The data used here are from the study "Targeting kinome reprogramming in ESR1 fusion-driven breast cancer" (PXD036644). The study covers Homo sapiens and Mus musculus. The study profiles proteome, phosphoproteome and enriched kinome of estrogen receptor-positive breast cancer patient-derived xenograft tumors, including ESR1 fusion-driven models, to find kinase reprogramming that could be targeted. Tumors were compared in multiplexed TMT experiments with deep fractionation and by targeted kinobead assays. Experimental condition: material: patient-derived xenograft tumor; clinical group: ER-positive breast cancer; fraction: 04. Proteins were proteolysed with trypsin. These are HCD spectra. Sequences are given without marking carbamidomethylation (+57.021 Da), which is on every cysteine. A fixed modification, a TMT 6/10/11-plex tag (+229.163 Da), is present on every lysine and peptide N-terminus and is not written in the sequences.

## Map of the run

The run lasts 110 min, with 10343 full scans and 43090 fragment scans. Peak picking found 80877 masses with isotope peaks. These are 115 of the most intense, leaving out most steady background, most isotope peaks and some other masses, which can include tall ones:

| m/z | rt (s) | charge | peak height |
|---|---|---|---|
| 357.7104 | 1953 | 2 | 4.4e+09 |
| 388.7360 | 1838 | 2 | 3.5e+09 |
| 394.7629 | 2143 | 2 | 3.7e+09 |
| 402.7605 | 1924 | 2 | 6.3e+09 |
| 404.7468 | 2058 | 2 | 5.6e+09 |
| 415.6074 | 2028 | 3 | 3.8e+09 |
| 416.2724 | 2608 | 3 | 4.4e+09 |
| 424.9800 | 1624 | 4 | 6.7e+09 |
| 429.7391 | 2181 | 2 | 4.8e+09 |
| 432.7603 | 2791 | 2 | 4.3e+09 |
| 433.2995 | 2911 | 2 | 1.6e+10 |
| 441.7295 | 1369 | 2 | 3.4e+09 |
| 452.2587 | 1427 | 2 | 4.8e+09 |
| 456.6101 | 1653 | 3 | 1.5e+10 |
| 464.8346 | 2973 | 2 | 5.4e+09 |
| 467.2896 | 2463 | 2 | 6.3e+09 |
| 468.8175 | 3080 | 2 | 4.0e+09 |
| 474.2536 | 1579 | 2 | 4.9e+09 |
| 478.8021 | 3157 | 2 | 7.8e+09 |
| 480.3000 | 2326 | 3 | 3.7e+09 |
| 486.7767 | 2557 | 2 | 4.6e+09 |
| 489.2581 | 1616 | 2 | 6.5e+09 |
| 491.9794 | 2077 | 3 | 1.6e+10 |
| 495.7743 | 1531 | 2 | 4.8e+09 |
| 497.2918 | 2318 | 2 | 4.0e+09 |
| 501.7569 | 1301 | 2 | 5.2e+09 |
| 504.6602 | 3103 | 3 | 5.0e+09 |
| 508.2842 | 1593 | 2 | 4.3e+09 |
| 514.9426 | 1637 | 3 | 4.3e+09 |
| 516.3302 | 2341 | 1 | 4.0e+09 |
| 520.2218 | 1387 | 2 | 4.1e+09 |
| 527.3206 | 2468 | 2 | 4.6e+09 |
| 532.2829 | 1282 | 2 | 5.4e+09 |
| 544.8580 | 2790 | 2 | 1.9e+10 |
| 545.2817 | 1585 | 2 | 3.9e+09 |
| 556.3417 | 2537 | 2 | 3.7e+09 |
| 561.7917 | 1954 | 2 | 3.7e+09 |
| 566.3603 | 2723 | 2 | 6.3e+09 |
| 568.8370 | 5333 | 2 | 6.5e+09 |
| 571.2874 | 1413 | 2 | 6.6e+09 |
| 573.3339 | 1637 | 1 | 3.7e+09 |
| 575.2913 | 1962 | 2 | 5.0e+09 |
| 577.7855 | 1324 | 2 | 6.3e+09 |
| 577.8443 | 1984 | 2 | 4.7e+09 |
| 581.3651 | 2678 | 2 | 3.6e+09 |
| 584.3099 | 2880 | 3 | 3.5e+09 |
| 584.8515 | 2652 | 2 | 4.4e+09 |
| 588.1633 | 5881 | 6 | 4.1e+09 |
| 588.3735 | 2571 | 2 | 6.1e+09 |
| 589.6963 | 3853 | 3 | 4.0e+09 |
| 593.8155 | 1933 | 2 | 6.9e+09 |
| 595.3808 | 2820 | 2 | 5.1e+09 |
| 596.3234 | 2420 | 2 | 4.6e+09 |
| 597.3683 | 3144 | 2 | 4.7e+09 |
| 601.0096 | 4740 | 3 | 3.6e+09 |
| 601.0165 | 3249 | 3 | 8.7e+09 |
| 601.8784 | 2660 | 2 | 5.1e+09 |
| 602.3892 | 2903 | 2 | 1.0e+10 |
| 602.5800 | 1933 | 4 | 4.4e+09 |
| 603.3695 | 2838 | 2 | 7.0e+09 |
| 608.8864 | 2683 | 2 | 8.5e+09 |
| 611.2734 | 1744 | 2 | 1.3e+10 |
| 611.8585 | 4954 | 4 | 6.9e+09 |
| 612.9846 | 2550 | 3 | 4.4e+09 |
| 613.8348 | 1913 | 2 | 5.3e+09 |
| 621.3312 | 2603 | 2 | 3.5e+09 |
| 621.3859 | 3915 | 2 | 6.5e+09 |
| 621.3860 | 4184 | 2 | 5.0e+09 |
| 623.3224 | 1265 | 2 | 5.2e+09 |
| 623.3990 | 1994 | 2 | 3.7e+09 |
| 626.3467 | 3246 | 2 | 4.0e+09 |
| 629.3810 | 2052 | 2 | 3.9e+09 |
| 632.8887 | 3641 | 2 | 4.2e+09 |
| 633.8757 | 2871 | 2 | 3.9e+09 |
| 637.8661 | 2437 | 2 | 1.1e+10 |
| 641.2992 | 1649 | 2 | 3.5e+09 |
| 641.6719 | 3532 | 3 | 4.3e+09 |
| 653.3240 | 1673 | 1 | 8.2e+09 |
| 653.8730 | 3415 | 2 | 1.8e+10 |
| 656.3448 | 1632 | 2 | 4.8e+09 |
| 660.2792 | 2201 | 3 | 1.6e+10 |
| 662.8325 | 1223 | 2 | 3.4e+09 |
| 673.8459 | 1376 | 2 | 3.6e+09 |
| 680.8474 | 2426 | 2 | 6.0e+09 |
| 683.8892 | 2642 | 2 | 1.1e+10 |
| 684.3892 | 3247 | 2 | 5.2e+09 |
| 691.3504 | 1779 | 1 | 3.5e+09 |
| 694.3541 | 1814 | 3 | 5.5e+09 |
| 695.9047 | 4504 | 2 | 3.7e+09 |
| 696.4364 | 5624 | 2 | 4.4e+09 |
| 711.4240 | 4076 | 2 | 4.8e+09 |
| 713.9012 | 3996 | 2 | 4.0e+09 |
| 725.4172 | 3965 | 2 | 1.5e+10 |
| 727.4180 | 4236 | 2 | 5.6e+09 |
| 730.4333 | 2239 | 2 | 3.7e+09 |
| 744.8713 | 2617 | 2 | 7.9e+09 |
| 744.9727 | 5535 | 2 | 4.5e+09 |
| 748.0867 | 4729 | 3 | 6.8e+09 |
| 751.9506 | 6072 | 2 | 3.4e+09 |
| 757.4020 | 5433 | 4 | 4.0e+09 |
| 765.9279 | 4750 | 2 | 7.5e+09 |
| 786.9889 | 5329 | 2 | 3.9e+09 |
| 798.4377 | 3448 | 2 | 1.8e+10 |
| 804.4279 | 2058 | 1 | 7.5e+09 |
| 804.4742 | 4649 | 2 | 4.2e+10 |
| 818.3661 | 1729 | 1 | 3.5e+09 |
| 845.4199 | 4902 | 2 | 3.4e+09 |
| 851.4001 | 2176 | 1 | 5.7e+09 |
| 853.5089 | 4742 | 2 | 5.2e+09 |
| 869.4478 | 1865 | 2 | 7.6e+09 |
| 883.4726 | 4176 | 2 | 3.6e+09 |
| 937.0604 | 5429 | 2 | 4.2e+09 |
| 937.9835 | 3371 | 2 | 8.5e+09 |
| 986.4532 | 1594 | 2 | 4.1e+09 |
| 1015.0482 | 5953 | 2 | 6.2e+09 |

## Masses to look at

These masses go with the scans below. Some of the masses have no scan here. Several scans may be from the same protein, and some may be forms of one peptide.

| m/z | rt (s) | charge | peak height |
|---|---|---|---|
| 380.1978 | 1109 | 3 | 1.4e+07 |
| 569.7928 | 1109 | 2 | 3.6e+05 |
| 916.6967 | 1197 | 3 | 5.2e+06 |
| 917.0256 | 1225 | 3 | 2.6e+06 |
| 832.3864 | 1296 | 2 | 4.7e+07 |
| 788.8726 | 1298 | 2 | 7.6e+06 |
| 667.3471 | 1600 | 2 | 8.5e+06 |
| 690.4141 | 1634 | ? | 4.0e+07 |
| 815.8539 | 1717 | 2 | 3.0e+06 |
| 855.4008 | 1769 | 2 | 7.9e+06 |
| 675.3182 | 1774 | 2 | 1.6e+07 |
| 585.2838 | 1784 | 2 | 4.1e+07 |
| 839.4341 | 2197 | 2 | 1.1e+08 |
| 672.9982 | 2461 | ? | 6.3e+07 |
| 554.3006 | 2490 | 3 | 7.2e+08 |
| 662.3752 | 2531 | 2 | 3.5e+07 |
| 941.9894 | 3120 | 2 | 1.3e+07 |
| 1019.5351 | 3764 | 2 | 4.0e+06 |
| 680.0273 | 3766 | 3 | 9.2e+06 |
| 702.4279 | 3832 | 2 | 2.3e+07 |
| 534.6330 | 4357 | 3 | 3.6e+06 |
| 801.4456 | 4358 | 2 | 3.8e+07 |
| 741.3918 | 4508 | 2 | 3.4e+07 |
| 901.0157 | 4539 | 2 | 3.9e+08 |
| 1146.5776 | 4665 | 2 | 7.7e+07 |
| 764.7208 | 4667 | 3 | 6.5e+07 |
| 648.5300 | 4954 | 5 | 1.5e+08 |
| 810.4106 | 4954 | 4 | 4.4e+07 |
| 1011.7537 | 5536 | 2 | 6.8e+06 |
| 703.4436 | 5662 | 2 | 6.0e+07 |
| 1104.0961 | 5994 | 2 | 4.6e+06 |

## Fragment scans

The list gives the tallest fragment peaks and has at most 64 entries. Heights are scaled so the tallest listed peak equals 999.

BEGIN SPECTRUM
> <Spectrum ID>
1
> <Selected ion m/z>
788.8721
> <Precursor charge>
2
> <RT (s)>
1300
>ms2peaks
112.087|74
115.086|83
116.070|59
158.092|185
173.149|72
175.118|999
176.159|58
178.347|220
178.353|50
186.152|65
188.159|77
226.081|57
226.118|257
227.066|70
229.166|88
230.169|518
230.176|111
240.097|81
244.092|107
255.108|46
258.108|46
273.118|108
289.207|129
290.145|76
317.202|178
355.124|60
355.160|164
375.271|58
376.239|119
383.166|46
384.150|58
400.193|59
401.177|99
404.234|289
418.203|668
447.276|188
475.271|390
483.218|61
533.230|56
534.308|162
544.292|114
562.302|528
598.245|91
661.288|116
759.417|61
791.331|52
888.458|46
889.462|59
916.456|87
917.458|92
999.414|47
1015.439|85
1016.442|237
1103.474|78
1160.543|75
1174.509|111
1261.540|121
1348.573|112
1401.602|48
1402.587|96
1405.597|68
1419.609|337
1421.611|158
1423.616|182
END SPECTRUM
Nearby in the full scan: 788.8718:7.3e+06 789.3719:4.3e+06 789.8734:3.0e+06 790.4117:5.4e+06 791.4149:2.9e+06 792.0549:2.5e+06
Peptide: SSASPQEQDQDR, confident, 99%
Peaks accounted for:
- y1, 175.12
- y3, 418.20
- b4, 562.30
- cleaved tag, 230.17
- b3, 475.27
- b2, 404.23
- internal PQ, 226.12
- a3, 447.28
- y1-17, 158.09
- b1, 317.20
- internal PQE, 355.16
- a4, 534.31
- a1, 289.21
- a2, 376.24
- y5, 661.29
- b4-18, 544.29
- y2-17, 273.12
- internal QD, 244.09
- y3-17, 401.18
- b7 isotope, 917.46
- internal PQEQD, 598.25
- b7, 916.46
- y8, 1015.44
- internal QE-18, 240.10
- y2, 290.15
- R-17 immonium, 112.09
- internal PQEQ, 483.22
- y3-18, 400.19
- y4, 533.23
- internal QE, 258.11
- a7, 888.46

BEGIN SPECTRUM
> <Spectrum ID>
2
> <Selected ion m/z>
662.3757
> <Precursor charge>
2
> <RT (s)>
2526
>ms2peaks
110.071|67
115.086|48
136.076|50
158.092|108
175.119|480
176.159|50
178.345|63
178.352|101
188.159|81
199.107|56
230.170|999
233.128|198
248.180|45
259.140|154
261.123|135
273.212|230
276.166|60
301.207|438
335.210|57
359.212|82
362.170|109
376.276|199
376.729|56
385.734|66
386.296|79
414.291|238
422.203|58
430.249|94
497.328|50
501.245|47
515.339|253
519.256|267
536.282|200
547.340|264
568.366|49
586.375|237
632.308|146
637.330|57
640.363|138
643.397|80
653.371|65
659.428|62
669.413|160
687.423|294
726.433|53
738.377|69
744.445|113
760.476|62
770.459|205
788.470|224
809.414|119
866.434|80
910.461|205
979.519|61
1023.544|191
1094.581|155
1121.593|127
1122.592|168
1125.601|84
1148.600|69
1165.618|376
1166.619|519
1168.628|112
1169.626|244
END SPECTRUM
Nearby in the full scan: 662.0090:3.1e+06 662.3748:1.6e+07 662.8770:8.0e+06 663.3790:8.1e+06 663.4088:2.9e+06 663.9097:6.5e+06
Peptide: ALTATTPYTR, confident, 99%
Peaks accounted for:
- cleaved tag, 230.17
- y1, 175.12
- b1, 301.21
- b5, 687.42
- y4-17, 519.26
- b3, 515.34
- b2, 414.29
- b4, 586.38
- a1, 273.21
- b6, 788.47
- b6-18, 770.46
- y8, 910.46
- y4, 536.28
- internal PY-28, 233.13
- y9, 1023.54
- b5-18, 669.41
- y2-17, 259.14
- internal PY, 261.12
- y7, 809.41
- internal TPY, 362.17
- y1-17, 158.09
- a2, 386.30
- y6, 738.38
- precursor-18^2, 653.37
- a6, 760.48
- a5, 659.43
- y2, 276.17
- y3-17, 422.20
- y5, 637.33
- internal TP, 199.11
- Y immonium, 136.08
- b3-18, 497.33
- b4-18, 568.37

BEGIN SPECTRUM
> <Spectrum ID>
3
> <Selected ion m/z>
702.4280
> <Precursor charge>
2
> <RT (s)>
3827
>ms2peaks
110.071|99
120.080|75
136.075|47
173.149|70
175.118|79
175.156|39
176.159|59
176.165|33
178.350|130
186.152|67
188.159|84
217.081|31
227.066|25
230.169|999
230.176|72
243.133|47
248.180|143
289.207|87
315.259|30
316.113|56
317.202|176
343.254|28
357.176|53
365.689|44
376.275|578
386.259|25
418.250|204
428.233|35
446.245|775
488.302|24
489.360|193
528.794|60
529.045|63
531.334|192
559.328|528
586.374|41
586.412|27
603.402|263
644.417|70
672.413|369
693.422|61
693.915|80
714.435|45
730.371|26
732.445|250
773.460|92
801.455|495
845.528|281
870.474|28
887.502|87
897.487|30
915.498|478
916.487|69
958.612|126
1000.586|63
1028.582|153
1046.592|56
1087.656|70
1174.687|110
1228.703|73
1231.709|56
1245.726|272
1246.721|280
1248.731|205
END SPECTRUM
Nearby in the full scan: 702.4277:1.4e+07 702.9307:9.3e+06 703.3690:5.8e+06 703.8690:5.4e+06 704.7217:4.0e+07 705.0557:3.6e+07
Peptide: SEILENIK, confident, 99%
Peaks accounted for:
- cleaved tag, 230.17
- b2, 446.25
- y1, 376.28
- b3, 559.33
- b5, 801.46
- b6, 915.50
- b4, 672.41
- y5, 845.53
- y3, 603.40
- y4, 732.45
- a2, 418.25
- y2, 489.36
- a3, 531.33
- b1, 317.20
- b7, 1028.58
- y6, 958.61
- a5, 773.46
- a1, 289.21
- a6, 887.50
- precursor-17^2, 693.92
- y7, 1087.66
- a4, 644.42
- a7, 1000.59
- precursor-18^2, 693.42
- internal LEN, 357.18
- internal EI, 243.13
- y4-18, 714.44
- y3-17, 586.37
- b2-18, 428.23
- b6-18, 897.49

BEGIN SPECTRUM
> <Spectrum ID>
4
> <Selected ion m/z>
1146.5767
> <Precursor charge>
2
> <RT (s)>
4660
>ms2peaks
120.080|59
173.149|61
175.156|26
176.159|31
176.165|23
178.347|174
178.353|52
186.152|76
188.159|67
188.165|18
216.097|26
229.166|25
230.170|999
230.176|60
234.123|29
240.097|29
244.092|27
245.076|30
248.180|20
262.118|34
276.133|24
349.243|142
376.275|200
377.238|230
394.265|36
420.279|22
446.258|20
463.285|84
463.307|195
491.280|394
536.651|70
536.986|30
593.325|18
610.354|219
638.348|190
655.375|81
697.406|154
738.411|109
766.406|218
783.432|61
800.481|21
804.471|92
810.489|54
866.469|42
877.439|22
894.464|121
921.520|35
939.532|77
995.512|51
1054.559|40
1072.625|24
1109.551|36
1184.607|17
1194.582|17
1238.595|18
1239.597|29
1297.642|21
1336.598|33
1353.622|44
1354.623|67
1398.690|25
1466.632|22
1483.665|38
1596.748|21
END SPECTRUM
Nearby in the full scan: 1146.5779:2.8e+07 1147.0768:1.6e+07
Peptide: FNFQQTNEDELSFSK, confident, 99%
Peaks accounted for:
- cleaved tag, 230.17
- b2, 491.28
- b1, 377.24
- a3, 610.35
- b4, 766.41
- y1, 376.28
- y2, 463.31
- b3, 638.35
- y4, 697.41
- a1, 349.24
- b5, 894.46
- a4, 738.41
- a2, 463.29
- y6, 939.53
- b9 isotope, 1354.62
- F immonium, 120.08
- y5, 810.49
- b6, 995.51
- b9, 1353.62
- a5, 866.47
- y7, 1054.56
- b7, 1109.55
- y6-18, 921.52
- internal NF, 262.12
- b9-17, 1336.60
- internal ED, 245.08
- internal NF-28, 234.12
- internal NE, 244.09
- internal TN, 216.10
- y10, 1398.69
- internal FQ, 276.13
- b5-17, 877.44
- y9, 1297.64
- b8, 1238.60

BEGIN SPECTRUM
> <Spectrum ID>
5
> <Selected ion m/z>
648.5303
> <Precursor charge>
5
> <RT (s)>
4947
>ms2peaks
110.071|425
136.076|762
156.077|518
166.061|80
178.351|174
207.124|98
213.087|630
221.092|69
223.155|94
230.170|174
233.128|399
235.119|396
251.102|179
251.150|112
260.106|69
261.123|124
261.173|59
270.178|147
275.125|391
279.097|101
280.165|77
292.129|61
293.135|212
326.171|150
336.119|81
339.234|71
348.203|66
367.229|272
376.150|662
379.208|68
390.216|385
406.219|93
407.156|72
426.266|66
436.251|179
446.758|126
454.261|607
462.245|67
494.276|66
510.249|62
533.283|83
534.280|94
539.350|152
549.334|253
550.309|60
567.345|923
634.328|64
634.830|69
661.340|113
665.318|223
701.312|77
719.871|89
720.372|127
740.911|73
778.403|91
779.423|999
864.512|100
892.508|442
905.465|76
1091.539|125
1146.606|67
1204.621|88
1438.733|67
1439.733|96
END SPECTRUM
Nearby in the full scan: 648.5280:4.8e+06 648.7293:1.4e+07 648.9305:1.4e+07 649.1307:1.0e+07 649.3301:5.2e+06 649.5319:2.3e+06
Peptide: HSLPDLPYDYGALEPHINAQIMQLHH, confident, 99%
Peaks accounted for:
- b5, 779.42
- b3, 567.35
- y3^3, 136.08
- internal PYD, 376.15
- internal PD, 213.09
- b2, 454.26
- y1, 156.08
- b6, 892.51
- H immonium, 110.07
- internal PY-28, 233.13
- internal PH, 235.12
- y2-18, 275.13
- b5^2, 390.22
- b1, 367.23
- b3-18, 549.33
- y5, 665.32
- y2, 293.14
- internal YD-28, 251.10
- b2-18, 436.25
- cleaved tag, 230.17
- a3, 539.35
- internal LPD, 326.17
- y12^2 isotope, 720.37
- b6^2, 446.76
- y9, 1091.54
- internal PY, 261.12
- internal PHINAQ, 661.34
- internal HI, 251.15
- internal YD, 279.10
- a6, 864.51
- internal PH-28, 207.12
- y12 isotope, 1439.73
- internal HI-28, 223.16
- y4, 534.28
- y3, 406.22
- y6, 778.40
- y12^2, 719.87
- y10, 1204.62
- internal PHINA, 533.28
- internal DYG, 336.12
- internal PDLPYD, 701.31
- internal DYGA, 407.16
- a1, 339.23
- internal YG, 221.09
- b9^2 isotope, 634.83
- internal MQ, 260.11
- internal QLH, 379.21
- y12, 1438.73
- internal PHIN, 462.25
- internal PHI, 348.20
- a2, 426.27
- b9^2, 634.33
- internal MQLH, 510.25
- internal YGA, 292.13

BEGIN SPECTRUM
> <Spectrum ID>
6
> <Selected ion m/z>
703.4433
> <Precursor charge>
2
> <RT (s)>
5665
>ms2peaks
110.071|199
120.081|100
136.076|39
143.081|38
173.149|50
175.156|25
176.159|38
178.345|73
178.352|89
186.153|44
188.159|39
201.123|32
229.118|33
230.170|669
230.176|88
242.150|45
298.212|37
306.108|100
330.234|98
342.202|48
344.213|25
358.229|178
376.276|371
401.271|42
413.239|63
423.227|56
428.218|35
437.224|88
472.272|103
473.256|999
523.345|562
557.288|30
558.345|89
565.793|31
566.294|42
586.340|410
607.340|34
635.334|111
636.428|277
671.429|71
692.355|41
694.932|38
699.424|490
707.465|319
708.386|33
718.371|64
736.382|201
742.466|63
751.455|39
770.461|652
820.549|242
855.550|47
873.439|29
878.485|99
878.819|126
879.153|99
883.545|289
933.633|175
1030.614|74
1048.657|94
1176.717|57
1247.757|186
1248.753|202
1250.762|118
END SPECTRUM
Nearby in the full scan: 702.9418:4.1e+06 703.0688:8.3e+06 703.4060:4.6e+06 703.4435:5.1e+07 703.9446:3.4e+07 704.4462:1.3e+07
Peptide: QDLIALFK, fairly confident, 90%; alternatively QDILAIFK, doubtful, 10%
The I/L forms fit the peaks equally well.
Peaks accounted for under the best match:
- b2, 473.26
- cleaved tag, 230.17
- b5, 770.46
- y2, 523.35
- b4, 699.42
- b3, 586.34
- y1, 376.28
- y4, 707.47
- b6, 883.55
- y3, 636.43
- y5, 820.55
- b1, 358.23
- y6, 933.63
- F immonium, 120.08
- a1, 330.23
- y7, 1048.66
- a3, 558.35
- b7, 1030.61
- a4, 671.43
- internal DLIA, 413.24
- a5, 742.47
- internal DLI, 342.20
- a6, 855.55
- precursor-17^2, 694.93
- internal LIA, 298.21
- internal DL, 229.12
- internal DL-28, 201.12

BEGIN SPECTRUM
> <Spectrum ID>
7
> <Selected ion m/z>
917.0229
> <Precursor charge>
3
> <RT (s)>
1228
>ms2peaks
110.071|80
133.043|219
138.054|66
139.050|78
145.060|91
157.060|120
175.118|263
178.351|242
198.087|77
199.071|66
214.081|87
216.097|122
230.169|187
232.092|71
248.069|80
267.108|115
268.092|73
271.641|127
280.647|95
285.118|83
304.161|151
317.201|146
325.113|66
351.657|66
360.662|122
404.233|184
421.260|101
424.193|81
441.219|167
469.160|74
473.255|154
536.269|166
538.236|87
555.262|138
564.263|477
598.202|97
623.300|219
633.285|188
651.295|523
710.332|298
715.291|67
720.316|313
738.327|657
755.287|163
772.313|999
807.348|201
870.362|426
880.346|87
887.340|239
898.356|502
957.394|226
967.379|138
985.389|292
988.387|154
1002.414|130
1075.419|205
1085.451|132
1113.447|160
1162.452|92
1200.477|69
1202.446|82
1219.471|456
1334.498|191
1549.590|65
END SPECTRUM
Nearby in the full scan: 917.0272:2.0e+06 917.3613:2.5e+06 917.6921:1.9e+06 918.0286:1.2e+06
Peptide: SSCSSCSQSGSADGSSTN(+0.98)GCNHER, confident, 99%
Peaks accounted for:
- y6, 772.31
- b5, 738.33
- b4, 651.30
- b6, 898.36
- b3, 564.26
- y11, 1219.47
- a6, 870.36
- b5-18, 720.32
- a5, 710.33
- b7, 985.39
- y1, 175.12
- y7, 887.34
- a7, 957.39
- C(cam) immonium, 133.04
- a4, 623.30
- y9, 1075.42
- y12, 1334.50
- b4-18, 633.29
- cleaved tag, 230.17
- b2, 404.23
- y3, 441.22
- a3, 536.27
- y6-17, 755.29
- b8, 1113.45
- y8, 988.39
- y2, 304.16
- b1, 317.20
- b7-18, 967.38
- y4, 555.26
- a8, 1085.45
- internal SQ, 216.10
- internal HE, 267.11
- y10, 1162.45
- internal SG, 145.06
- b6-18, 880.35
- y4-17, 538.24
- internal SGS-18, 214.08
- y11-17, 1202.45
- y3-17, 424.19
- H immonium, 110.07
- internal SC, 248.07
- internal SQ-18, 198.09
- internal GCNH, 469.16
- internal SGS, 232.09
- b9, 1200.48
- y5, 715.29
- y15, 1549.59

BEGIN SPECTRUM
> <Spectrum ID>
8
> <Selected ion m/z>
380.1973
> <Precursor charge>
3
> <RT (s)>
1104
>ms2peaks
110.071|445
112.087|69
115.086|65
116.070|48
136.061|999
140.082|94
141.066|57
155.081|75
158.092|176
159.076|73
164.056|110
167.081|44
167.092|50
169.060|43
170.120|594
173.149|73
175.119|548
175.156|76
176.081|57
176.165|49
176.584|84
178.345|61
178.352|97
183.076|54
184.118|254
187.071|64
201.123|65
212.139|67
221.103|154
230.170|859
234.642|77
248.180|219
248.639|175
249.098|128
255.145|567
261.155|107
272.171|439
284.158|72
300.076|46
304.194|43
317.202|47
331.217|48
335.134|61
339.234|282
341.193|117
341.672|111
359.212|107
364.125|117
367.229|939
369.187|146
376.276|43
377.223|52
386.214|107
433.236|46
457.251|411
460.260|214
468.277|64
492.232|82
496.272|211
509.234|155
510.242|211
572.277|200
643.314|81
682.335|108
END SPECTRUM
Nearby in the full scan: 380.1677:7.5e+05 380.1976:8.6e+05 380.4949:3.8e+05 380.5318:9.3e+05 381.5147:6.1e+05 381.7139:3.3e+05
Peptide: HEADANPR, confident, 99%
Peaks accounted for:
- b1, 367.23
- cleaved tag, 230.17
- y2-17, 255.15
- y1, 175.12
- H immonium, 110.07
- y2, 272.17
- y4, 457.25
- a1, 339.23
- b1^2, 184.12
- b2, 496.27
- y5, 572.28
- y1-17, 158.09
- b2^2, 248.64
- y3-17, 369.19
- b4^2, 341.67
- b4, 682.34
- y3, 386.21
- y6, 643.31
- internal AD-28, 159.08
- b3^2, 284.16
- R-17 immonium, 112.09
- internal AD, 187.07
- a2, 468.28

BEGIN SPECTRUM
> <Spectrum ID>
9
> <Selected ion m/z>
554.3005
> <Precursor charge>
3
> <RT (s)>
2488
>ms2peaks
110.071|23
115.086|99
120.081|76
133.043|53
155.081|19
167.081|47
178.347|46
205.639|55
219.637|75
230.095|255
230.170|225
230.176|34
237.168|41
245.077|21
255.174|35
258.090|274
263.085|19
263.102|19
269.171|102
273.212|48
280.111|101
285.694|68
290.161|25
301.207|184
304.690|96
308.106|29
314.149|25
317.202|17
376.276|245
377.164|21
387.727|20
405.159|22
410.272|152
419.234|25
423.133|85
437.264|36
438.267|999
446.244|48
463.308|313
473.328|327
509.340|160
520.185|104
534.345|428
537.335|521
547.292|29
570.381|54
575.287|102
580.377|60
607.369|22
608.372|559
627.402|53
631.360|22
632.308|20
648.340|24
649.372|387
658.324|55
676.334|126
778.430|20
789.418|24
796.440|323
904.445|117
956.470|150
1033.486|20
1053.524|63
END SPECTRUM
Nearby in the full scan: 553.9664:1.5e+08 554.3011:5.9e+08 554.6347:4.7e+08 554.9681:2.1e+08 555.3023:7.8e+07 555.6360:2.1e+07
Peptide: AHVAPCFDASK, confident, 99%
Peaks accounted for:
- b2, 438.27
- b4, 608.37
- b3, 537.34
- y3, 534.35
- y4, 649.37
- y5, 796.44
- y2, 463.31
- internal PC, 258.09
- internal PC-28, 230.10
- y1, 376.28
- cleaved tag, 230.17
- b1, 301.21
- a3, 509.34
- a2, 410.27
- y6, 956.47
- internal PCFD, 520.19
- b3^2, 269.17
- internal CF-28, 280.11
- b4^2, 304.69
- internal CFD, 423.13
- F immonium, 120.08
- b2^2, 219.64
- y7, 1053.52
- a4, 580.38
- C(cam) immonium, 133.04
- a1, 273.21
- internal CF, 308.11
- H immonium, 110.07
- internal PCF, 405.16
- y4-18, 631.36
- y5-18, 778.43
- internal FD, 263.10

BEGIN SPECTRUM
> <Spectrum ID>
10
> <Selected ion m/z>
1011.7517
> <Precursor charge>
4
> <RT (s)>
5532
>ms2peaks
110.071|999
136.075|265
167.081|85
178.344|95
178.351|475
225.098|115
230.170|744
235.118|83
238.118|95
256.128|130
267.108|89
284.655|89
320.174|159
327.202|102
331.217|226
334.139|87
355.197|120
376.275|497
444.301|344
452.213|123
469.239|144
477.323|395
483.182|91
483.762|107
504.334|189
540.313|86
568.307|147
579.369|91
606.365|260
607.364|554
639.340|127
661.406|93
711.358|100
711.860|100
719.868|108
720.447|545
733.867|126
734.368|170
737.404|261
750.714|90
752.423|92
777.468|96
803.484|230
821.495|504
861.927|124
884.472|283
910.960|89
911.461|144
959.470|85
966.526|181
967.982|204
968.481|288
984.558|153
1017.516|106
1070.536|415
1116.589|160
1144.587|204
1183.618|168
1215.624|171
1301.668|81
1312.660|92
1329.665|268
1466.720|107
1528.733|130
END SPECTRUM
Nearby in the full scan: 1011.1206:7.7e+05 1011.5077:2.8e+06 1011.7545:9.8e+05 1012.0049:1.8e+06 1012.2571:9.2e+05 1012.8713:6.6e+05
Peptide: TLYLTYCANHPSAVNVLTEHSEELGEFMETK via the M+2 peak, confident, 98%
Peaks accounted for:
- H immonium, 110.07
- cleaved tag, 230.17
- b3, 607.36
- b4, 720.45
- b5, 821.50
- y1, 376.28
- y7, 1070.54
- y2, 477.32
- b2, 444.30
- b15^2 isotope, 968.48
- y5, 884.47
- b9, 1329.67
- Y immonium, 136.08
- y4, 737.40
- y3, 606.37
- b5-18, 803.48
- b1, 331.22
- b15^2, 967.98
- b7, 1144.59
- b8, 1215.62
- b10^2 isotope, 734.37
- y8, 1183.62
- a7, 1116.59
- b6, 984.56
- internal PSAVNV, 568.31
- internal PSAVN, 469.24
- b14^2 isotope, 911.46
- internal PSA, 256.13
- y11, 1528.73
- b10^2, 733.87
- internal PSAV, 355.20
- internal HS, 225.10
- b10, 1466.72
- b16^2, 1017.52
- internal NVL, 327.20
- internal PSA-18, 238.12
- y9, 1312.66
- internal EHSE, 483.18
- a3, 579.37
- b14^2, 910.96
- internal EH, 267.11
- internal GEF, 334.14
- b15-17^2, 959.47
- internal HP, 235.12
- a9, 1301.67

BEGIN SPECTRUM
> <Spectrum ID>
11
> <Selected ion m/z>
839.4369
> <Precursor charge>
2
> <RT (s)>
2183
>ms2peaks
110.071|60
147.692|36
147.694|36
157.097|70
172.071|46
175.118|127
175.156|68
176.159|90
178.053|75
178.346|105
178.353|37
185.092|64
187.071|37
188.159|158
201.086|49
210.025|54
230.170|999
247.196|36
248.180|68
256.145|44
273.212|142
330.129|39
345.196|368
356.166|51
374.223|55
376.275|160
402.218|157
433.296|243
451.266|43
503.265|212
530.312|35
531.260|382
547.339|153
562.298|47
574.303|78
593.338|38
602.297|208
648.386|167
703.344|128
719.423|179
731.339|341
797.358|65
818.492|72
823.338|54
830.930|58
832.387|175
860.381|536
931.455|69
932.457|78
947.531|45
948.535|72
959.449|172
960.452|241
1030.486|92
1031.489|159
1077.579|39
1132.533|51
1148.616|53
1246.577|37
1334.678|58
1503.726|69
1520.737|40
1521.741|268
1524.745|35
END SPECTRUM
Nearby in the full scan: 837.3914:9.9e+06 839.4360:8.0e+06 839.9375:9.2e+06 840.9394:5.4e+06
Peptide: DGEAEEVATNGK, confident, 99%
Peaks accounted for:
- cleaved tag, 230.17
- b6, 860.38
- b3, 531.26
- b1, 345.20
- b5, 731.34
- y2, 433.30
- a3, 503.27
- b4, 602.30
- y5, 719.42
- a6, 832.39
- b7, 959.45
- y4, 648.39
- y1, 376.28
- b2, 402.22
- y3, 547.34
- a5, 703.34
- b8, 1030.49
- a4, 574.30
- a7 isotope, 932.46
- y6, 818.49
- a7, 931.46
- precursor-17^2, 830.93
- a2, 374.22
- internal EA, 201.09
- internal NG, 172.07
- y7, 947.53
- internal EAE, 330.13
- internal GE, 187.07
- y3-17, 530.31

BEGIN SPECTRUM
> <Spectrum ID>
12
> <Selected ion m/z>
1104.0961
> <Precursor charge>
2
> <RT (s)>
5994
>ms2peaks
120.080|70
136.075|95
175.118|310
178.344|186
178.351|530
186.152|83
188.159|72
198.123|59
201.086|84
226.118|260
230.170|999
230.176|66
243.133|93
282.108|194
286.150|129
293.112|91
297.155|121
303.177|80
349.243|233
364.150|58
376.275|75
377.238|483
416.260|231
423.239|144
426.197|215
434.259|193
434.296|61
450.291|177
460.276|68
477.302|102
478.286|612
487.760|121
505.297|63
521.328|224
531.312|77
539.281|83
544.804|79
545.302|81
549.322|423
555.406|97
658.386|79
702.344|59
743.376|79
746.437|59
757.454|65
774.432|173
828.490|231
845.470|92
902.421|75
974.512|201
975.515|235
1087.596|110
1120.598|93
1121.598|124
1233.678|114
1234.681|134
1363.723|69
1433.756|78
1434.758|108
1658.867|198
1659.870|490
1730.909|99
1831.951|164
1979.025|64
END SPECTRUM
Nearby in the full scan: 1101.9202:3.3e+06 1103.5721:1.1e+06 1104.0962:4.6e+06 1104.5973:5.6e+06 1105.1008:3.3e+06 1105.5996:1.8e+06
Peptide: FTAPQAELYEAVLEIQR, confident, 99%
Peaks accounted for:
- cleaved tag, 230.17
- b2, 478.29
- b1, 377.24
- b3, 549.32
- y1, 175.12
- internal PQ, 226.12
- b7 isotope, 975.52
- a1, 349.24
- y7, 828.49
- y3, 416.26
- a3, 521.33
- internal PQAE, 426.20
- b7, 974.51
- y14, 1658.87
- a2, 450.29
- b5, 774.43
- y10 isotope, 1234.68
- y2-17, 286.15
- y9 isotope, 1121.60
- internal APQ, 297.16
- y10, 1233.68
- b8, 1087.60
- y12 isotope, 1434.76
- Y immonium, 136.08
- y9, 1120.60
- internal EL, 243.13
- b6, 845.47
- internal YE, 293.11
- internal AE, 201.09
- internal PQAEL, 539.28
- y4, 545.30
- y2, 303.18
- y5, 658.39
- y12, 1433.76
- b3-18, 531.31
- F immonium, 120.08
- b2-18, 460.28
- y6, 757.45
- internal PQAELY, 702.34
- internal PQ-28, 198.12
- a5, 746.44
- internal YEA, 364.15

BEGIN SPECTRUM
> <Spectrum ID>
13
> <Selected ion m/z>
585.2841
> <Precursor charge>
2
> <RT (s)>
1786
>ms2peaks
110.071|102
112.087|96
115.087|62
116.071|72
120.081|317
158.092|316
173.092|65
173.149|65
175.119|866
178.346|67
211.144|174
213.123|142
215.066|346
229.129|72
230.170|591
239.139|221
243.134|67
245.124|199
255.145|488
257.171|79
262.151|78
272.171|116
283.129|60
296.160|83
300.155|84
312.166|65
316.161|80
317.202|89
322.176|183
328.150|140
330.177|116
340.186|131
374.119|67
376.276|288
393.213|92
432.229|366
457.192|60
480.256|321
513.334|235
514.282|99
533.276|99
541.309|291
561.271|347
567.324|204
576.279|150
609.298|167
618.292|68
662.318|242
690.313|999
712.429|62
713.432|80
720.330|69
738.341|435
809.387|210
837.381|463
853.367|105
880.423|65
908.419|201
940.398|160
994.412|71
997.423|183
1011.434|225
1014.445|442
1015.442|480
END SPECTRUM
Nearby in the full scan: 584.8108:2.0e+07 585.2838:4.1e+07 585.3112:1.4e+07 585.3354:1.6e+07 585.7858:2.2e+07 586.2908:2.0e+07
Peptide: SDEEFASR, confident, 99%
Peaks accounted for:
- b4, 690.31
- y1, 175.12
- cleaved tag, 230.17
- b5, 837.38
- y6, 738.34
- b2, 432.23
- b3, 561.27
- y4, 480.26
- F immonium, 120.08
- y1-17, 158.09
- a4, 662.32
- a5, 809.39
- b6, 908.42
- y2-17, 245.12
- y5, 609.30
- precursor-18^2, 576.28
- y7, 853.37
- a3, 533.28
- R-17 immonium, 112.09
- b1, 317.20
- y3-17, 316.16
- y2, 262.15
- y6-18, 720.33
- internal DEE, 374.12
- a6, 880.42

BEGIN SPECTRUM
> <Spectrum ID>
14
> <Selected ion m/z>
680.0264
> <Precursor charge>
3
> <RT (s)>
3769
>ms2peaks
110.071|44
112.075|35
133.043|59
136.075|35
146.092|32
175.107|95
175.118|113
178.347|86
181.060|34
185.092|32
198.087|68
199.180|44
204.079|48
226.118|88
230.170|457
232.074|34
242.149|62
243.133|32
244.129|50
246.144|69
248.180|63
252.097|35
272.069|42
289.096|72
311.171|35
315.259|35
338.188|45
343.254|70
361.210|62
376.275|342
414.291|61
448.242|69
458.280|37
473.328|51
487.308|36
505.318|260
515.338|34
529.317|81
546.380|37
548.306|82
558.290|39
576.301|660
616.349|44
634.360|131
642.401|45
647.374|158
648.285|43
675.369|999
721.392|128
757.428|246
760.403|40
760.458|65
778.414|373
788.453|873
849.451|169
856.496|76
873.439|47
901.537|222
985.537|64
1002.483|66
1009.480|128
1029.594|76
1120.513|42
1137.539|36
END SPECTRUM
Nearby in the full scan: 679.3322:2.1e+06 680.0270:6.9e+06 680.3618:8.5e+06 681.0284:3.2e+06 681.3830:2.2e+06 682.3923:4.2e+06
Peptide: MSQVLIQCAGSEEK, confident, 99%
Peaks accounted for:
- b4, 675.37
- b5, 788.45
- b3, 576.30
- cleaved tag, 230.17
- y5, 778.41
- y1, 376.28
- y2, 505.32
- b6, 901.54
- y6, 849.45
- a4, 647.37
- y3, 634.36
- y7, 1009.48
- y4, 721.39
- a3, 548.31
- b7, 1029.59
- internal QC, 289.10
- b2, 448.24
- a5, 760.46
- b1, 361.21
- internal IQ, 242.15
- C(cam) immonium, 133.04
- internal CA-28, 204.08
- y3-18, 616.35
- y8-17, 1120.51
- y5-18, 760.40
- b3-18, 558.29
- y8, 1137.54
- y2-18, 487.31
- internal CA, 232.07

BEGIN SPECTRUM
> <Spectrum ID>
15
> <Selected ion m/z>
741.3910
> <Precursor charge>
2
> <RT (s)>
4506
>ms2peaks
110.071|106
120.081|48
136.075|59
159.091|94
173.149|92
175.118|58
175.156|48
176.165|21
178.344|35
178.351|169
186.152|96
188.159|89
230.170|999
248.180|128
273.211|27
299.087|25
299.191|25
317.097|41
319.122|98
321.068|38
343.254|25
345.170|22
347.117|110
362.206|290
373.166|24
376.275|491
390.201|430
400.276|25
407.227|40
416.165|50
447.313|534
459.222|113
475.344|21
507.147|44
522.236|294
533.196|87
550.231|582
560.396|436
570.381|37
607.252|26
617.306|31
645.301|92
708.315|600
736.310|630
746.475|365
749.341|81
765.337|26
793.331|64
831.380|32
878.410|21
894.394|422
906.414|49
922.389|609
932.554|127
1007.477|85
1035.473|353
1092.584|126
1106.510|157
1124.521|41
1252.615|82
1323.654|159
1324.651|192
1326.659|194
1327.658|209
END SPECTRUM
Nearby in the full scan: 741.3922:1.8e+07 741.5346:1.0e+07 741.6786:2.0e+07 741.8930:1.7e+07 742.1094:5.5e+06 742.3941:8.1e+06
Peptide: CCWWLAK, confident, 99%
Peaks accounted for:
- cleaved tag, 230.17
- b3, 736.31
- b4, 922.39
- a3, 708.32
- b2, 550.23
- y2, 447.31
- y1, 376.28
- y3, 560.40
- b1, 390.20
- a4, 894.39
- y4, 746.48
- b5, 1035.47
- a2, 522.24
- a1, 362.21
- b6, 1106.51
- y5, 932.55
- y6, 1092.58
- internal CW, 347.12
- internal CW-28, 319.12
- W immonium, 159.09
- internal CWW, 533.20
- a5, 1007.48
- internal WW, 373.17
- internal WW-28, 345.17

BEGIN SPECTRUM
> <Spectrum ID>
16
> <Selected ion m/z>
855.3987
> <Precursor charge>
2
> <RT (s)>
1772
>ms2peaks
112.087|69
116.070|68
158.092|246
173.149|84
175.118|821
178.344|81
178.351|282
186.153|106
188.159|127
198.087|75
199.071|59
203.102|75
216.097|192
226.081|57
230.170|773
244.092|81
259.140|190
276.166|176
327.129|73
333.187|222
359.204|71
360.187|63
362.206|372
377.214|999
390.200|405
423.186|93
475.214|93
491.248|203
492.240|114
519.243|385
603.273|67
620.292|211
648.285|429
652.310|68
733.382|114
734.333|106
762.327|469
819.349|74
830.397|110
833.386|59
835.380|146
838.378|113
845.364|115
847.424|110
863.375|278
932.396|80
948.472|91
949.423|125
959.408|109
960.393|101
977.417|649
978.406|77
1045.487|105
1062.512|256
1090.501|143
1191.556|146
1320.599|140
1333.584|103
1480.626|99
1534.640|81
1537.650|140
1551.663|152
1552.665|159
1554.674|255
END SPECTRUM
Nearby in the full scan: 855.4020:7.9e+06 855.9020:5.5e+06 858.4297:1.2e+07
Peptide: CEENTNLQDTTR, confident, 99%
Peaks accounted for:
- y3, 377.21
- y1, 175.12
- cleaved tag, 230.17
- b6, 977.42
- b4, 762.33
- b3, 648.29
- b1, 390.20
- b2, 519.24
- a1, 362.21
- b5, 863.38
- y9, 1062.51
- y1-17, 158.09
- y5, 620.29
- a2, 491.25
- internal NT, 216.10
- y2-17, 259.14
- y2, 276.17
- y10, 1191.56
- a5, 835.38
- b7, 1090.50
- y11, 1320.60
- a6, 949.42
- b5-18, 845.36
- y6, 733.38
- y4, 492.24
- y7, 847.42
- y7-17, 830.40
- b6-18, 959.41
- a4, 734.33
- y9-17, 1045.49
- b9, 1333.58
- b6-17, 960.39
- y4-17, 475.21
- y8, 948.47
- internal EN, 244.09
- internal TT, 203.10
- internal NT-18, 198.09
- y3-18, 359.20
- R-17 immonium, 112.09
- y5-17, 603.27
- y3-17, 360.19
- internal EN-18, 226.08

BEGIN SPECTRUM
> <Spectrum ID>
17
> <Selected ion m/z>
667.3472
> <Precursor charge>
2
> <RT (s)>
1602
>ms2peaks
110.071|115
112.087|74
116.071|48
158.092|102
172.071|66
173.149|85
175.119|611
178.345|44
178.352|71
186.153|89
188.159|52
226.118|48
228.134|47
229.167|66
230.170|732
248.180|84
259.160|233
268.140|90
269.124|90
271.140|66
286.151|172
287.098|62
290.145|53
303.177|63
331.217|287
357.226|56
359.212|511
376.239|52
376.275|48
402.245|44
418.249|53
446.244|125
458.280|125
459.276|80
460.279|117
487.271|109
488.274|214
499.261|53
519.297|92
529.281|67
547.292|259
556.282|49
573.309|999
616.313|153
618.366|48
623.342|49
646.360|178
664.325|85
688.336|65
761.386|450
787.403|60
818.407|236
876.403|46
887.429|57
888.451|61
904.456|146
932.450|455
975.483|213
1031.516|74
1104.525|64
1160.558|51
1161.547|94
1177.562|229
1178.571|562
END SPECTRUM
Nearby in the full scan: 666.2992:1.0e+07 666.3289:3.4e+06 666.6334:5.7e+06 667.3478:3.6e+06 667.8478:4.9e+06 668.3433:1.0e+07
Peptide: ESTVDGNVQR, confident, 99%
Peaks accounted for:
- y5, 573.31
- cleaved tag, 230.17
- y1, 175.12
- b1, 359.21
- b7, 932.45
- b5, 761.39
- a1, 331.22
- b3, 547.29
- b6, 818.41
- y9, 975.48
- b4, 646.36
- y2-17, 286.15
- a7, 904.46
- b2, 446.24
- y1-17, 158.09
- a3, 519.30
- b8, 1031.52
- R-17 immonium, 112.09
- b3-18, 529.28
- internal GNV, 271.14
- internal GN, 172.07
- y6, 688.34
- y2, 303.18
- internal DGN, 287.10
- y8, 888.45
- y7, 787.40
- y4-17, 499.26
- a2, 418.25
- y5-17, 556.28
- a4, 618.37
- internal VQ, 228.13
- y3, 402.25

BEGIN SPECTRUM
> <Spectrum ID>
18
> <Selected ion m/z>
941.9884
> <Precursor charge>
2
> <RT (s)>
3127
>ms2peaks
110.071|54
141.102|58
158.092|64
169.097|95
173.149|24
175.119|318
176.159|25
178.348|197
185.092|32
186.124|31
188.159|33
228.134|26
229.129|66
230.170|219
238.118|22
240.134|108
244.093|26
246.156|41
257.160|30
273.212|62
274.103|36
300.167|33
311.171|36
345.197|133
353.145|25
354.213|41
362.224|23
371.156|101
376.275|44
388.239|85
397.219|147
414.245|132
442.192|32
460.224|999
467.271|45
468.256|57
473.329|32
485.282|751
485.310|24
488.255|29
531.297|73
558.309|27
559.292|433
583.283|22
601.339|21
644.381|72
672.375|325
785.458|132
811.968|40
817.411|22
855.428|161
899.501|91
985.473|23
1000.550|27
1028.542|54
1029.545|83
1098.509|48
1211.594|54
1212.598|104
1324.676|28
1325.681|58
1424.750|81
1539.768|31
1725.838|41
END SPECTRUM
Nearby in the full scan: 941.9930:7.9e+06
Peptide: DDVILNEPSADAPAAR, confident, 99%
Peaks accounted for:
- b2, 460.22
- y5, 485.28
- b3, 559.29
- b4, 672.38
- y1, 175.12
- cleaved tag, 230.17
- y9, 855.43
- y4-17, 397.22
- b1, 345.20
- b5, 785.46
- y4, 414.25
- internal APA, 240.13
- internal PSAD, 371.16
- internal AP, 169.10
- b6, 899.50
- a3, 531.30
- a4, 644.38
- y2-17, 229.13
- y1-17, 158.09
- internal AP-28, 141.10
- y5-17, 468.26
- b7, 1028.54
- y12, 1211.59
- y11, 1098.51
- y2, 246.16
- internal SAD, 274.10
- internal APAA, 311.17
- y3-17, 300.17
- internal PS, 185.09
- internal PSADA, 442.19
- y13, 1324.68
- a7, 1000.55
- internal NE, 244.09
- internal LN, 228.13
- y6-17, 583.28

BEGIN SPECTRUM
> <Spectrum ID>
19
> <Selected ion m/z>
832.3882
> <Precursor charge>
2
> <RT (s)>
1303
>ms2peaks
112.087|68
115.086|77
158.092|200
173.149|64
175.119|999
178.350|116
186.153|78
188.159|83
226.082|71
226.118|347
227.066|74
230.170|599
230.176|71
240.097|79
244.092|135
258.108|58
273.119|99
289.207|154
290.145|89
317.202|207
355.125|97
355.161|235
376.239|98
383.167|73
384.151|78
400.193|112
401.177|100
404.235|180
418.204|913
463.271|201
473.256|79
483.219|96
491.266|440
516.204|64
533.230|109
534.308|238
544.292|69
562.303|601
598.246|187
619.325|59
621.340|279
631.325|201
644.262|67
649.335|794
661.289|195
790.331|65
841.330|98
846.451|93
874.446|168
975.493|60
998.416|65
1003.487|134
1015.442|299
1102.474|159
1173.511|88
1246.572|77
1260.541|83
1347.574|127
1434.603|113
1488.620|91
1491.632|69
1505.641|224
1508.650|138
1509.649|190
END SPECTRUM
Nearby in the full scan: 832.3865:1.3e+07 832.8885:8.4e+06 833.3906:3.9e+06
Relative to scan 1, this peptide measures about 87.03 Da heavier. Recurring here: that scan's b1, b2, y1, y2, y3, y4, y5 and y8. Shifted by that mass: that scan's b3 to 562.30 (b4 here), b4 to 649.34 (b5 here), b7 to 1003.49 (b8 here).
Peptide: SSSASPQEQDQDR, confident, 99%
Peaks accounted for:
- y1, 175.12
- y3, 418.20
- b5, 649.34
- b4, 562.30
- cleaved tag, 230.17
- b3, 491.27
- internal PQ, 226.12
- y8, 1015.44
- a5, 621.34
- a4, 534.31
- internal PQE, 355.16
- b1, 317.20
- b5-18, 631.33
- a3, 463.27
- y1-17, 158.09
- y5, 661.29
- internal PQEQD, 598.25
- b2, 404.24
- b7, 874.45
- y9, 1102.47
- a1, 289.21
- internal QD, 244.09
- b8, 1003.49
- y12, 1347.57
- y3-18, 400.19
- y4, 533.23
- y3-17, 401.18
- y2-17, 273.12
- a2, 376.24
- internal PQEQ, 483.22
- a7, 846.45
- y2, 290.15
- y10, 1173.51
- y11, 1260.54
- b3-18, 473.26
- internal QE-18, 240.10
- b10, 1246.57
- b4-18, 544.29
- R-17 immonium, 112.09
- y5-17, 644.26
- y8-17, 998.42
- y6, 790.33
- y4-17, 516.20
- a8, 975.49
- internal QE, 258.11

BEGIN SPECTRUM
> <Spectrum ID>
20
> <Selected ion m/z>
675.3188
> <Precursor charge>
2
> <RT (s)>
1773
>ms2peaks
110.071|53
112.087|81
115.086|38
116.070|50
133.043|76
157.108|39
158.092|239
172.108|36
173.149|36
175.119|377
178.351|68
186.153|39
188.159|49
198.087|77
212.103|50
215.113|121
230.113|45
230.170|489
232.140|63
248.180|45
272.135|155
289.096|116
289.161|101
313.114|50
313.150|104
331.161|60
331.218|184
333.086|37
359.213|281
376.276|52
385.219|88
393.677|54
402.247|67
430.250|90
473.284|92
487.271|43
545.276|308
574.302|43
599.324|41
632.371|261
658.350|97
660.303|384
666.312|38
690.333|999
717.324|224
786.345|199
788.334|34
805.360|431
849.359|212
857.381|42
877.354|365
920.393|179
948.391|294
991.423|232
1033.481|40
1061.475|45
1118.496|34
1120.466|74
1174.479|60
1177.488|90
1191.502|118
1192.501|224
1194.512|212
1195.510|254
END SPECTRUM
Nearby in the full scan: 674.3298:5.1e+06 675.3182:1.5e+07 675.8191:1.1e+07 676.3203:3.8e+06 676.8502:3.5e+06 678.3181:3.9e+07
Peptide: EADDGCALGGR, confident, 99%
Peaks accounted for:
- y7, 690.33
- cleaved tag, 230.17
- y8, 805.36
- b4, 660.30
- y1, 175.12
- b6, 877.35
- b3, 545.28
- b7, 948.39
- b1, 359.21
- y1-17, 158.09
- y10, 991.42
- b5, 717.32
- a6, 849.36
- a1, 331.22
- y9, 920.39
- y3-17, 272.14
- y2-17, 215.11
- internal GCA, 289.10
- y3, 289.16
- y5, 473.28
- b2, 430.25
- y4-17, 385.22
- R-17 immonium, 112.09
- C(cam) immonium, 133.04
- y4, 402.25
- y2, 232.14
- b8, 1061.48
- a8, 1033.48
- y1-18, 157.11
- precursor-18^2, 666.31
- internal DGC, 333.09
- b9, 1118.50
- y8-17, 788.33

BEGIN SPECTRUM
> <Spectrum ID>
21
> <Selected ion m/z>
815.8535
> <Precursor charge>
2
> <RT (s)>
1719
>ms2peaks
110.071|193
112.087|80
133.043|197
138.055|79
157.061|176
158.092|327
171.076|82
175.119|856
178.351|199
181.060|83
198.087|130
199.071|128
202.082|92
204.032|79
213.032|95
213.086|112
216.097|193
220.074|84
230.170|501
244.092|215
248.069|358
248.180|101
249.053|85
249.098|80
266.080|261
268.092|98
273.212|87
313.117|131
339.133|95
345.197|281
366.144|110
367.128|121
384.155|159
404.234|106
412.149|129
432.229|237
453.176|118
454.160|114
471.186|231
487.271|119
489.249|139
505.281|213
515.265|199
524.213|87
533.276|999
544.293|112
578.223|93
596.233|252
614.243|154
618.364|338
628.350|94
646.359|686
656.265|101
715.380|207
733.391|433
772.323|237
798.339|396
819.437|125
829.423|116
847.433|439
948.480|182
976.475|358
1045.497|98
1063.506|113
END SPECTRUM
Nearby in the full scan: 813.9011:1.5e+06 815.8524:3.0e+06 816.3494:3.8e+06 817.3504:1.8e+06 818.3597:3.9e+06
Peptide: DSTISNESSQSCS, confident, 99%
Peaks accounted for:
- b3, 533.28
- b4, 646.36
- cleaved tag, 230.17
- b6, 847.43
- b5, 733.39
- y2-18, 248.07
- b7, 976.48
- a4, 618.36
- b1, 345.20
- y2, 266.08
- b2, 432.23
- a3, 505.28
- b5-18, 715.38
- b3-18, 515.27
- C(cam) immonium, 133.04
- a7, 948.48
- a6, 819.44
- b6-18, 829.42
- b8, 1063.51
- a2, 404.23
- b8-18, 1045.50
- b4-18, 628.35

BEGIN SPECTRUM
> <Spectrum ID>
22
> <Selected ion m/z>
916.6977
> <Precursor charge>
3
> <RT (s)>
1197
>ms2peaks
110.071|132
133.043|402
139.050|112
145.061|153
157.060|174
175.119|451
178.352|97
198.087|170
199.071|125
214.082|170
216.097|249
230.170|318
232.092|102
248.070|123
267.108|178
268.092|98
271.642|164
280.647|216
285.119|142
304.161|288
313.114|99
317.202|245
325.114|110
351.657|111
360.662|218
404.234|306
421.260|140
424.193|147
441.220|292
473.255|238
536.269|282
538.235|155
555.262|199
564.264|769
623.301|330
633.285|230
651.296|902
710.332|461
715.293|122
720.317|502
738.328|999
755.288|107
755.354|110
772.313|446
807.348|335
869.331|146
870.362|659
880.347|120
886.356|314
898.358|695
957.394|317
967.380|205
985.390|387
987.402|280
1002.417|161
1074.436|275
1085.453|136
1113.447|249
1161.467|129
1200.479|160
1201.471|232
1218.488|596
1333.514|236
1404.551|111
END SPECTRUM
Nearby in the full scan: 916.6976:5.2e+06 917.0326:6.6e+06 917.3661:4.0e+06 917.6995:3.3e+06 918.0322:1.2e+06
Relative to scan 7, this peptide measures about 0.98 Da lighter. Shared peaks include that scan's b8, b9, y1, y2, y3, y4, y5 and y6. Shifted by that mass: that scan's y7 to 886.36, y8 to 987.40, y9 to 1074.44, y10 to 1161.47, y11 to 1218.49.
Peptide: SSCSSCSQSGSADGSSTNGCNHER, confident, 99%
Peaks accounted for:
- b5, 738.33
- b4, 651.30
- b3, 564.26
- b6, 898.36
- a6, 870.36
- y11, 1218.49
- b5-18, 720.32
- a5, 710.33
- y1, 175.12
- y6, 772.31
- C(cam) immonium, 133.04
- b7, 985.39
- a4, 623.30
- cleaved tag, 230.17
- a7, 957.39
- y7, 886.36
- b2, 404.23
- y3, 441.22
- y2, 304.16
- a3, 536.27
- y8, 987.40
- y9, 1074.44
- internal SQ, 216.10
- b8, 1113.45
- b1, 317.20
- y12, 1333.51
- y11-17, 1201.47
- b4-18, 633.29
- b7-18, 967.38
- y4, 555.26
- internal HE, 267.11
- internal SGS-18, 214.08
- internal SQ-18, 198.09
- b9, 1200.48
- y4-17, 538.24
- internal SG, 145.06
- y3-17, 424.19
- y7-17, 869.33
- a8, 1085.45
- H immonium, 110.07
- y10, 1161.47
- internal SC, 248.07
- y5, 715.29
- b6-18, 880.35
- y13, 1404.55
- y6-17, 755.29
- internal SGS, 232.09

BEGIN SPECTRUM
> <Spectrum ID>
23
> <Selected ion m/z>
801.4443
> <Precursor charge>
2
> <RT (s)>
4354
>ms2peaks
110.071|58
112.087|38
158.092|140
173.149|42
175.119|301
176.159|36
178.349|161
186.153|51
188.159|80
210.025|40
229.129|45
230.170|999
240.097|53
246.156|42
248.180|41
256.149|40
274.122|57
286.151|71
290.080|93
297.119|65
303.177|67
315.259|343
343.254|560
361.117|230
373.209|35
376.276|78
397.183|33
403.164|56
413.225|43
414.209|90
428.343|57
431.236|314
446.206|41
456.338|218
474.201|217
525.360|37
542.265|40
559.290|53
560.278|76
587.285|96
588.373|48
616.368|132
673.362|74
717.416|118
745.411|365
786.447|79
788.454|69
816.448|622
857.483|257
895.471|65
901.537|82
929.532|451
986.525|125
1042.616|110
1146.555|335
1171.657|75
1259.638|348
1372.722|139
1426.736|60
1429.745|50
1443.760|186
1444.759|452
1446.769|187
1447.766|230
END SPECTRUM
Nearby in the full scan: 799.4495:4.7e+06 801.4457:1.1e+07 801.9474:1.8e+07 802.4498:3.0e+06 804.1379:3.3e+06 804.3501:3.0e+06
Peptide: LICEALIEQGAR, confident, 99%
Peaks accounted for:
- cleaved tag, 230.17
- b5, 816.45
- b1, 343.25
- b6, 929.53
- b4, 745.41
- y11, 1259.64
- a1, 315.26
- y10, 1146.56
- y4, 431.24
- y1, 175.12
- y8, 857.48
- internal CEA, 361.12
- b2, 456.34
- internal ICEA, 474.20
- y1-17, 158.09
- b3, 616.37
- y9, 986.53
- a4, 717.42
- b7, 1042.62
- internal CE, 290.08
- y4-17, 414.21
- a6, 901.54
- y7, 786.45
- y5, 560.28
- b8, 1171.66
- y6, 673.36
- y3-17, 286.15
- a5, 788.45
- y3, 303.18
- a2, 428.34
- internal IC, 274.12
- internal ICE, 403.16
- a3, 588.37
- y2-17, 229.13
- y4-18, 413.23
- y2, 246.16
- y5-18, 542.27
- R-17 immonium, 112.09

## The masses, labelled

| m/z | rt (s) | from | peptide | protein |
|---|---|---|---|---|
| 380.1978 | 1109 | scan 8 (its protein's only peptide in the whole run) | HEADANPR | MPP7 (rests on one peptide) |
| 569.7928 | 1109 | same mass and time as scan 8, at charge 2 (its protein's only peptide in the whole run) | HEADANPR | MPP7 (rests on one peptide) |
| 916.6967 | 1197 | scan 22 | SSCSSCSQSGSADGSSTNGCNHER | SGSM1 |
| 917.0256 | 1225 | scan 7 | SSCSSCSQSGSADGSSTN(+0.98)GCNHER | SGSM1 |
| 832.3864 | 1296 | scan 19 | SSSASPQEQDQDR | POLRMT |
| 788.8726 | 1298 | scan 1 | SSASPQEQDQDR | POLRMT |
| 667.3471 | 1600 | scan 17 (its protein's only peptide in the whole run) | ESTVDGNVQR | ERICH5 (rests on one peptide) |
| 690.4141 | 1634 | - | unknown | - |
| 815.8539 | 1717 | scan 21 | DSTISNESSQSCS | SGSM1 |
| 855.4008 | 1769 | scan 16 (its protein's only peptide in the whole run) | CEENTNLQDTTR | DOCK4 (rests on one peptide) |
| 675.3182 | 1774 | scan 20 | EADDGCALGGR | PTCD1 |
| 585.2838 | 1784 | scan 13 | SDEEFASR | ARHGEF7 |
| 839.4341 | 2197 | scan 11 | DGEAEEVATNGK | PADI2 |
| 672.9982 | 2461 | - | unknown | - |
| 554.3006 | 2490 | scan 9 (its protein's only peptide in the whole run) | AHVAPCFDASK | Flna (rests on one peptide) |
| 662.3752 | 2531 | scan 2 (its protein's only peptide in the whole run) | ALTATTPYTR | BDH1 (rests on one peptide) |
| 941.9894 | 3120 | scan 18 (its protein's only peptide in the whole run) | DDVILNEPSADAPAAR | Itm2b (rests on one peptide) |
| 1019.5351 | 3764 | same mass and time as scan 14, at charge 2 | MSQVLIQCAGSEEK | ARHGEF7 |
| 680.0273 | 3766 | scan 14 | MSQVLIQCAGSEEK | ARHGEF7 |
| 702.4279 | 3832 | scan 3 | SEILENIK | Eea1 |
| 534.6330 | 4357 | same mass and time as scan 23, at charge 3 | LICEALIEQGAR | ANKRD50 |
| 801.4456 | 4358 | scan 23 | LICEALIEQGAR | ANKRD50 |
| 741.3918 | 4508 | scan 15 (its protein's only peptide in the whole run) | CCWWLAK | FMR1 (rests on one peptide) |
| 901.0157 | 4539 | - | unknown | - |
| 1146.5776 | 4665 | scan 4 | FNFQQTNEDELSFSK | ARHGEF7 |
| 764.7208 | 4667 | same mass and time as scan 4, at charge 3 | FNFQQTNEDELSFSK | ARHGEF7 |
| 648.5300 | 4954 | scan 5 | HSLPDLPYDYGALEPHINAQIMQLHH | SOD2 |
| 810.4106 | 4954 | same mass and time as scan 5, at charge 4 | HSLPDLPYDYGALEPHINAQIMQLHH | SOD2 |
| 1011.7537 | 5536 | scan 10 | TLYLTYCANHPSAVNVLTEHSEELGEFMETK via the M+2 peak | ARHGEF7 |
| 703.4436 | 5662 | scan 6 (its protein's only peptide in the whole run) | QDLIALFK | SMARCAL1 (or a close relative) (rests on one peptide) |
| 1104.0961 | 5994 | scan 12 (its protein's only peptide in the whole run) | FTAPQAELYEAVLEIQR | XPNPEP3 (rests on one peptide) |

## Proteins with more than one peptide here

- Scans 1 and 19: 2 peptides of DNA-directed RNA polymerase, mitochondrial (POLRMT, O00411, Homo sapiens). These scans cover residues 41-53 of its 1230 residues.
- Scans 4, 10, 13 and 14: 4 peptides of Rho guanine nucleotide exchange factor 7 (ARHGEF7, Q14155, Homo sapiens). These scans cover residues 193-207, 359-389, 483-496 and 694-701 of its 803 residues.
- Scans 7, 21 and 22: 2 peptides of Small G protein signaling modulator 1 (SGSM1, Q2NKQ1, Homo sapiens). These scans cover residues 509-532 and 700-712 of its 1148 residues.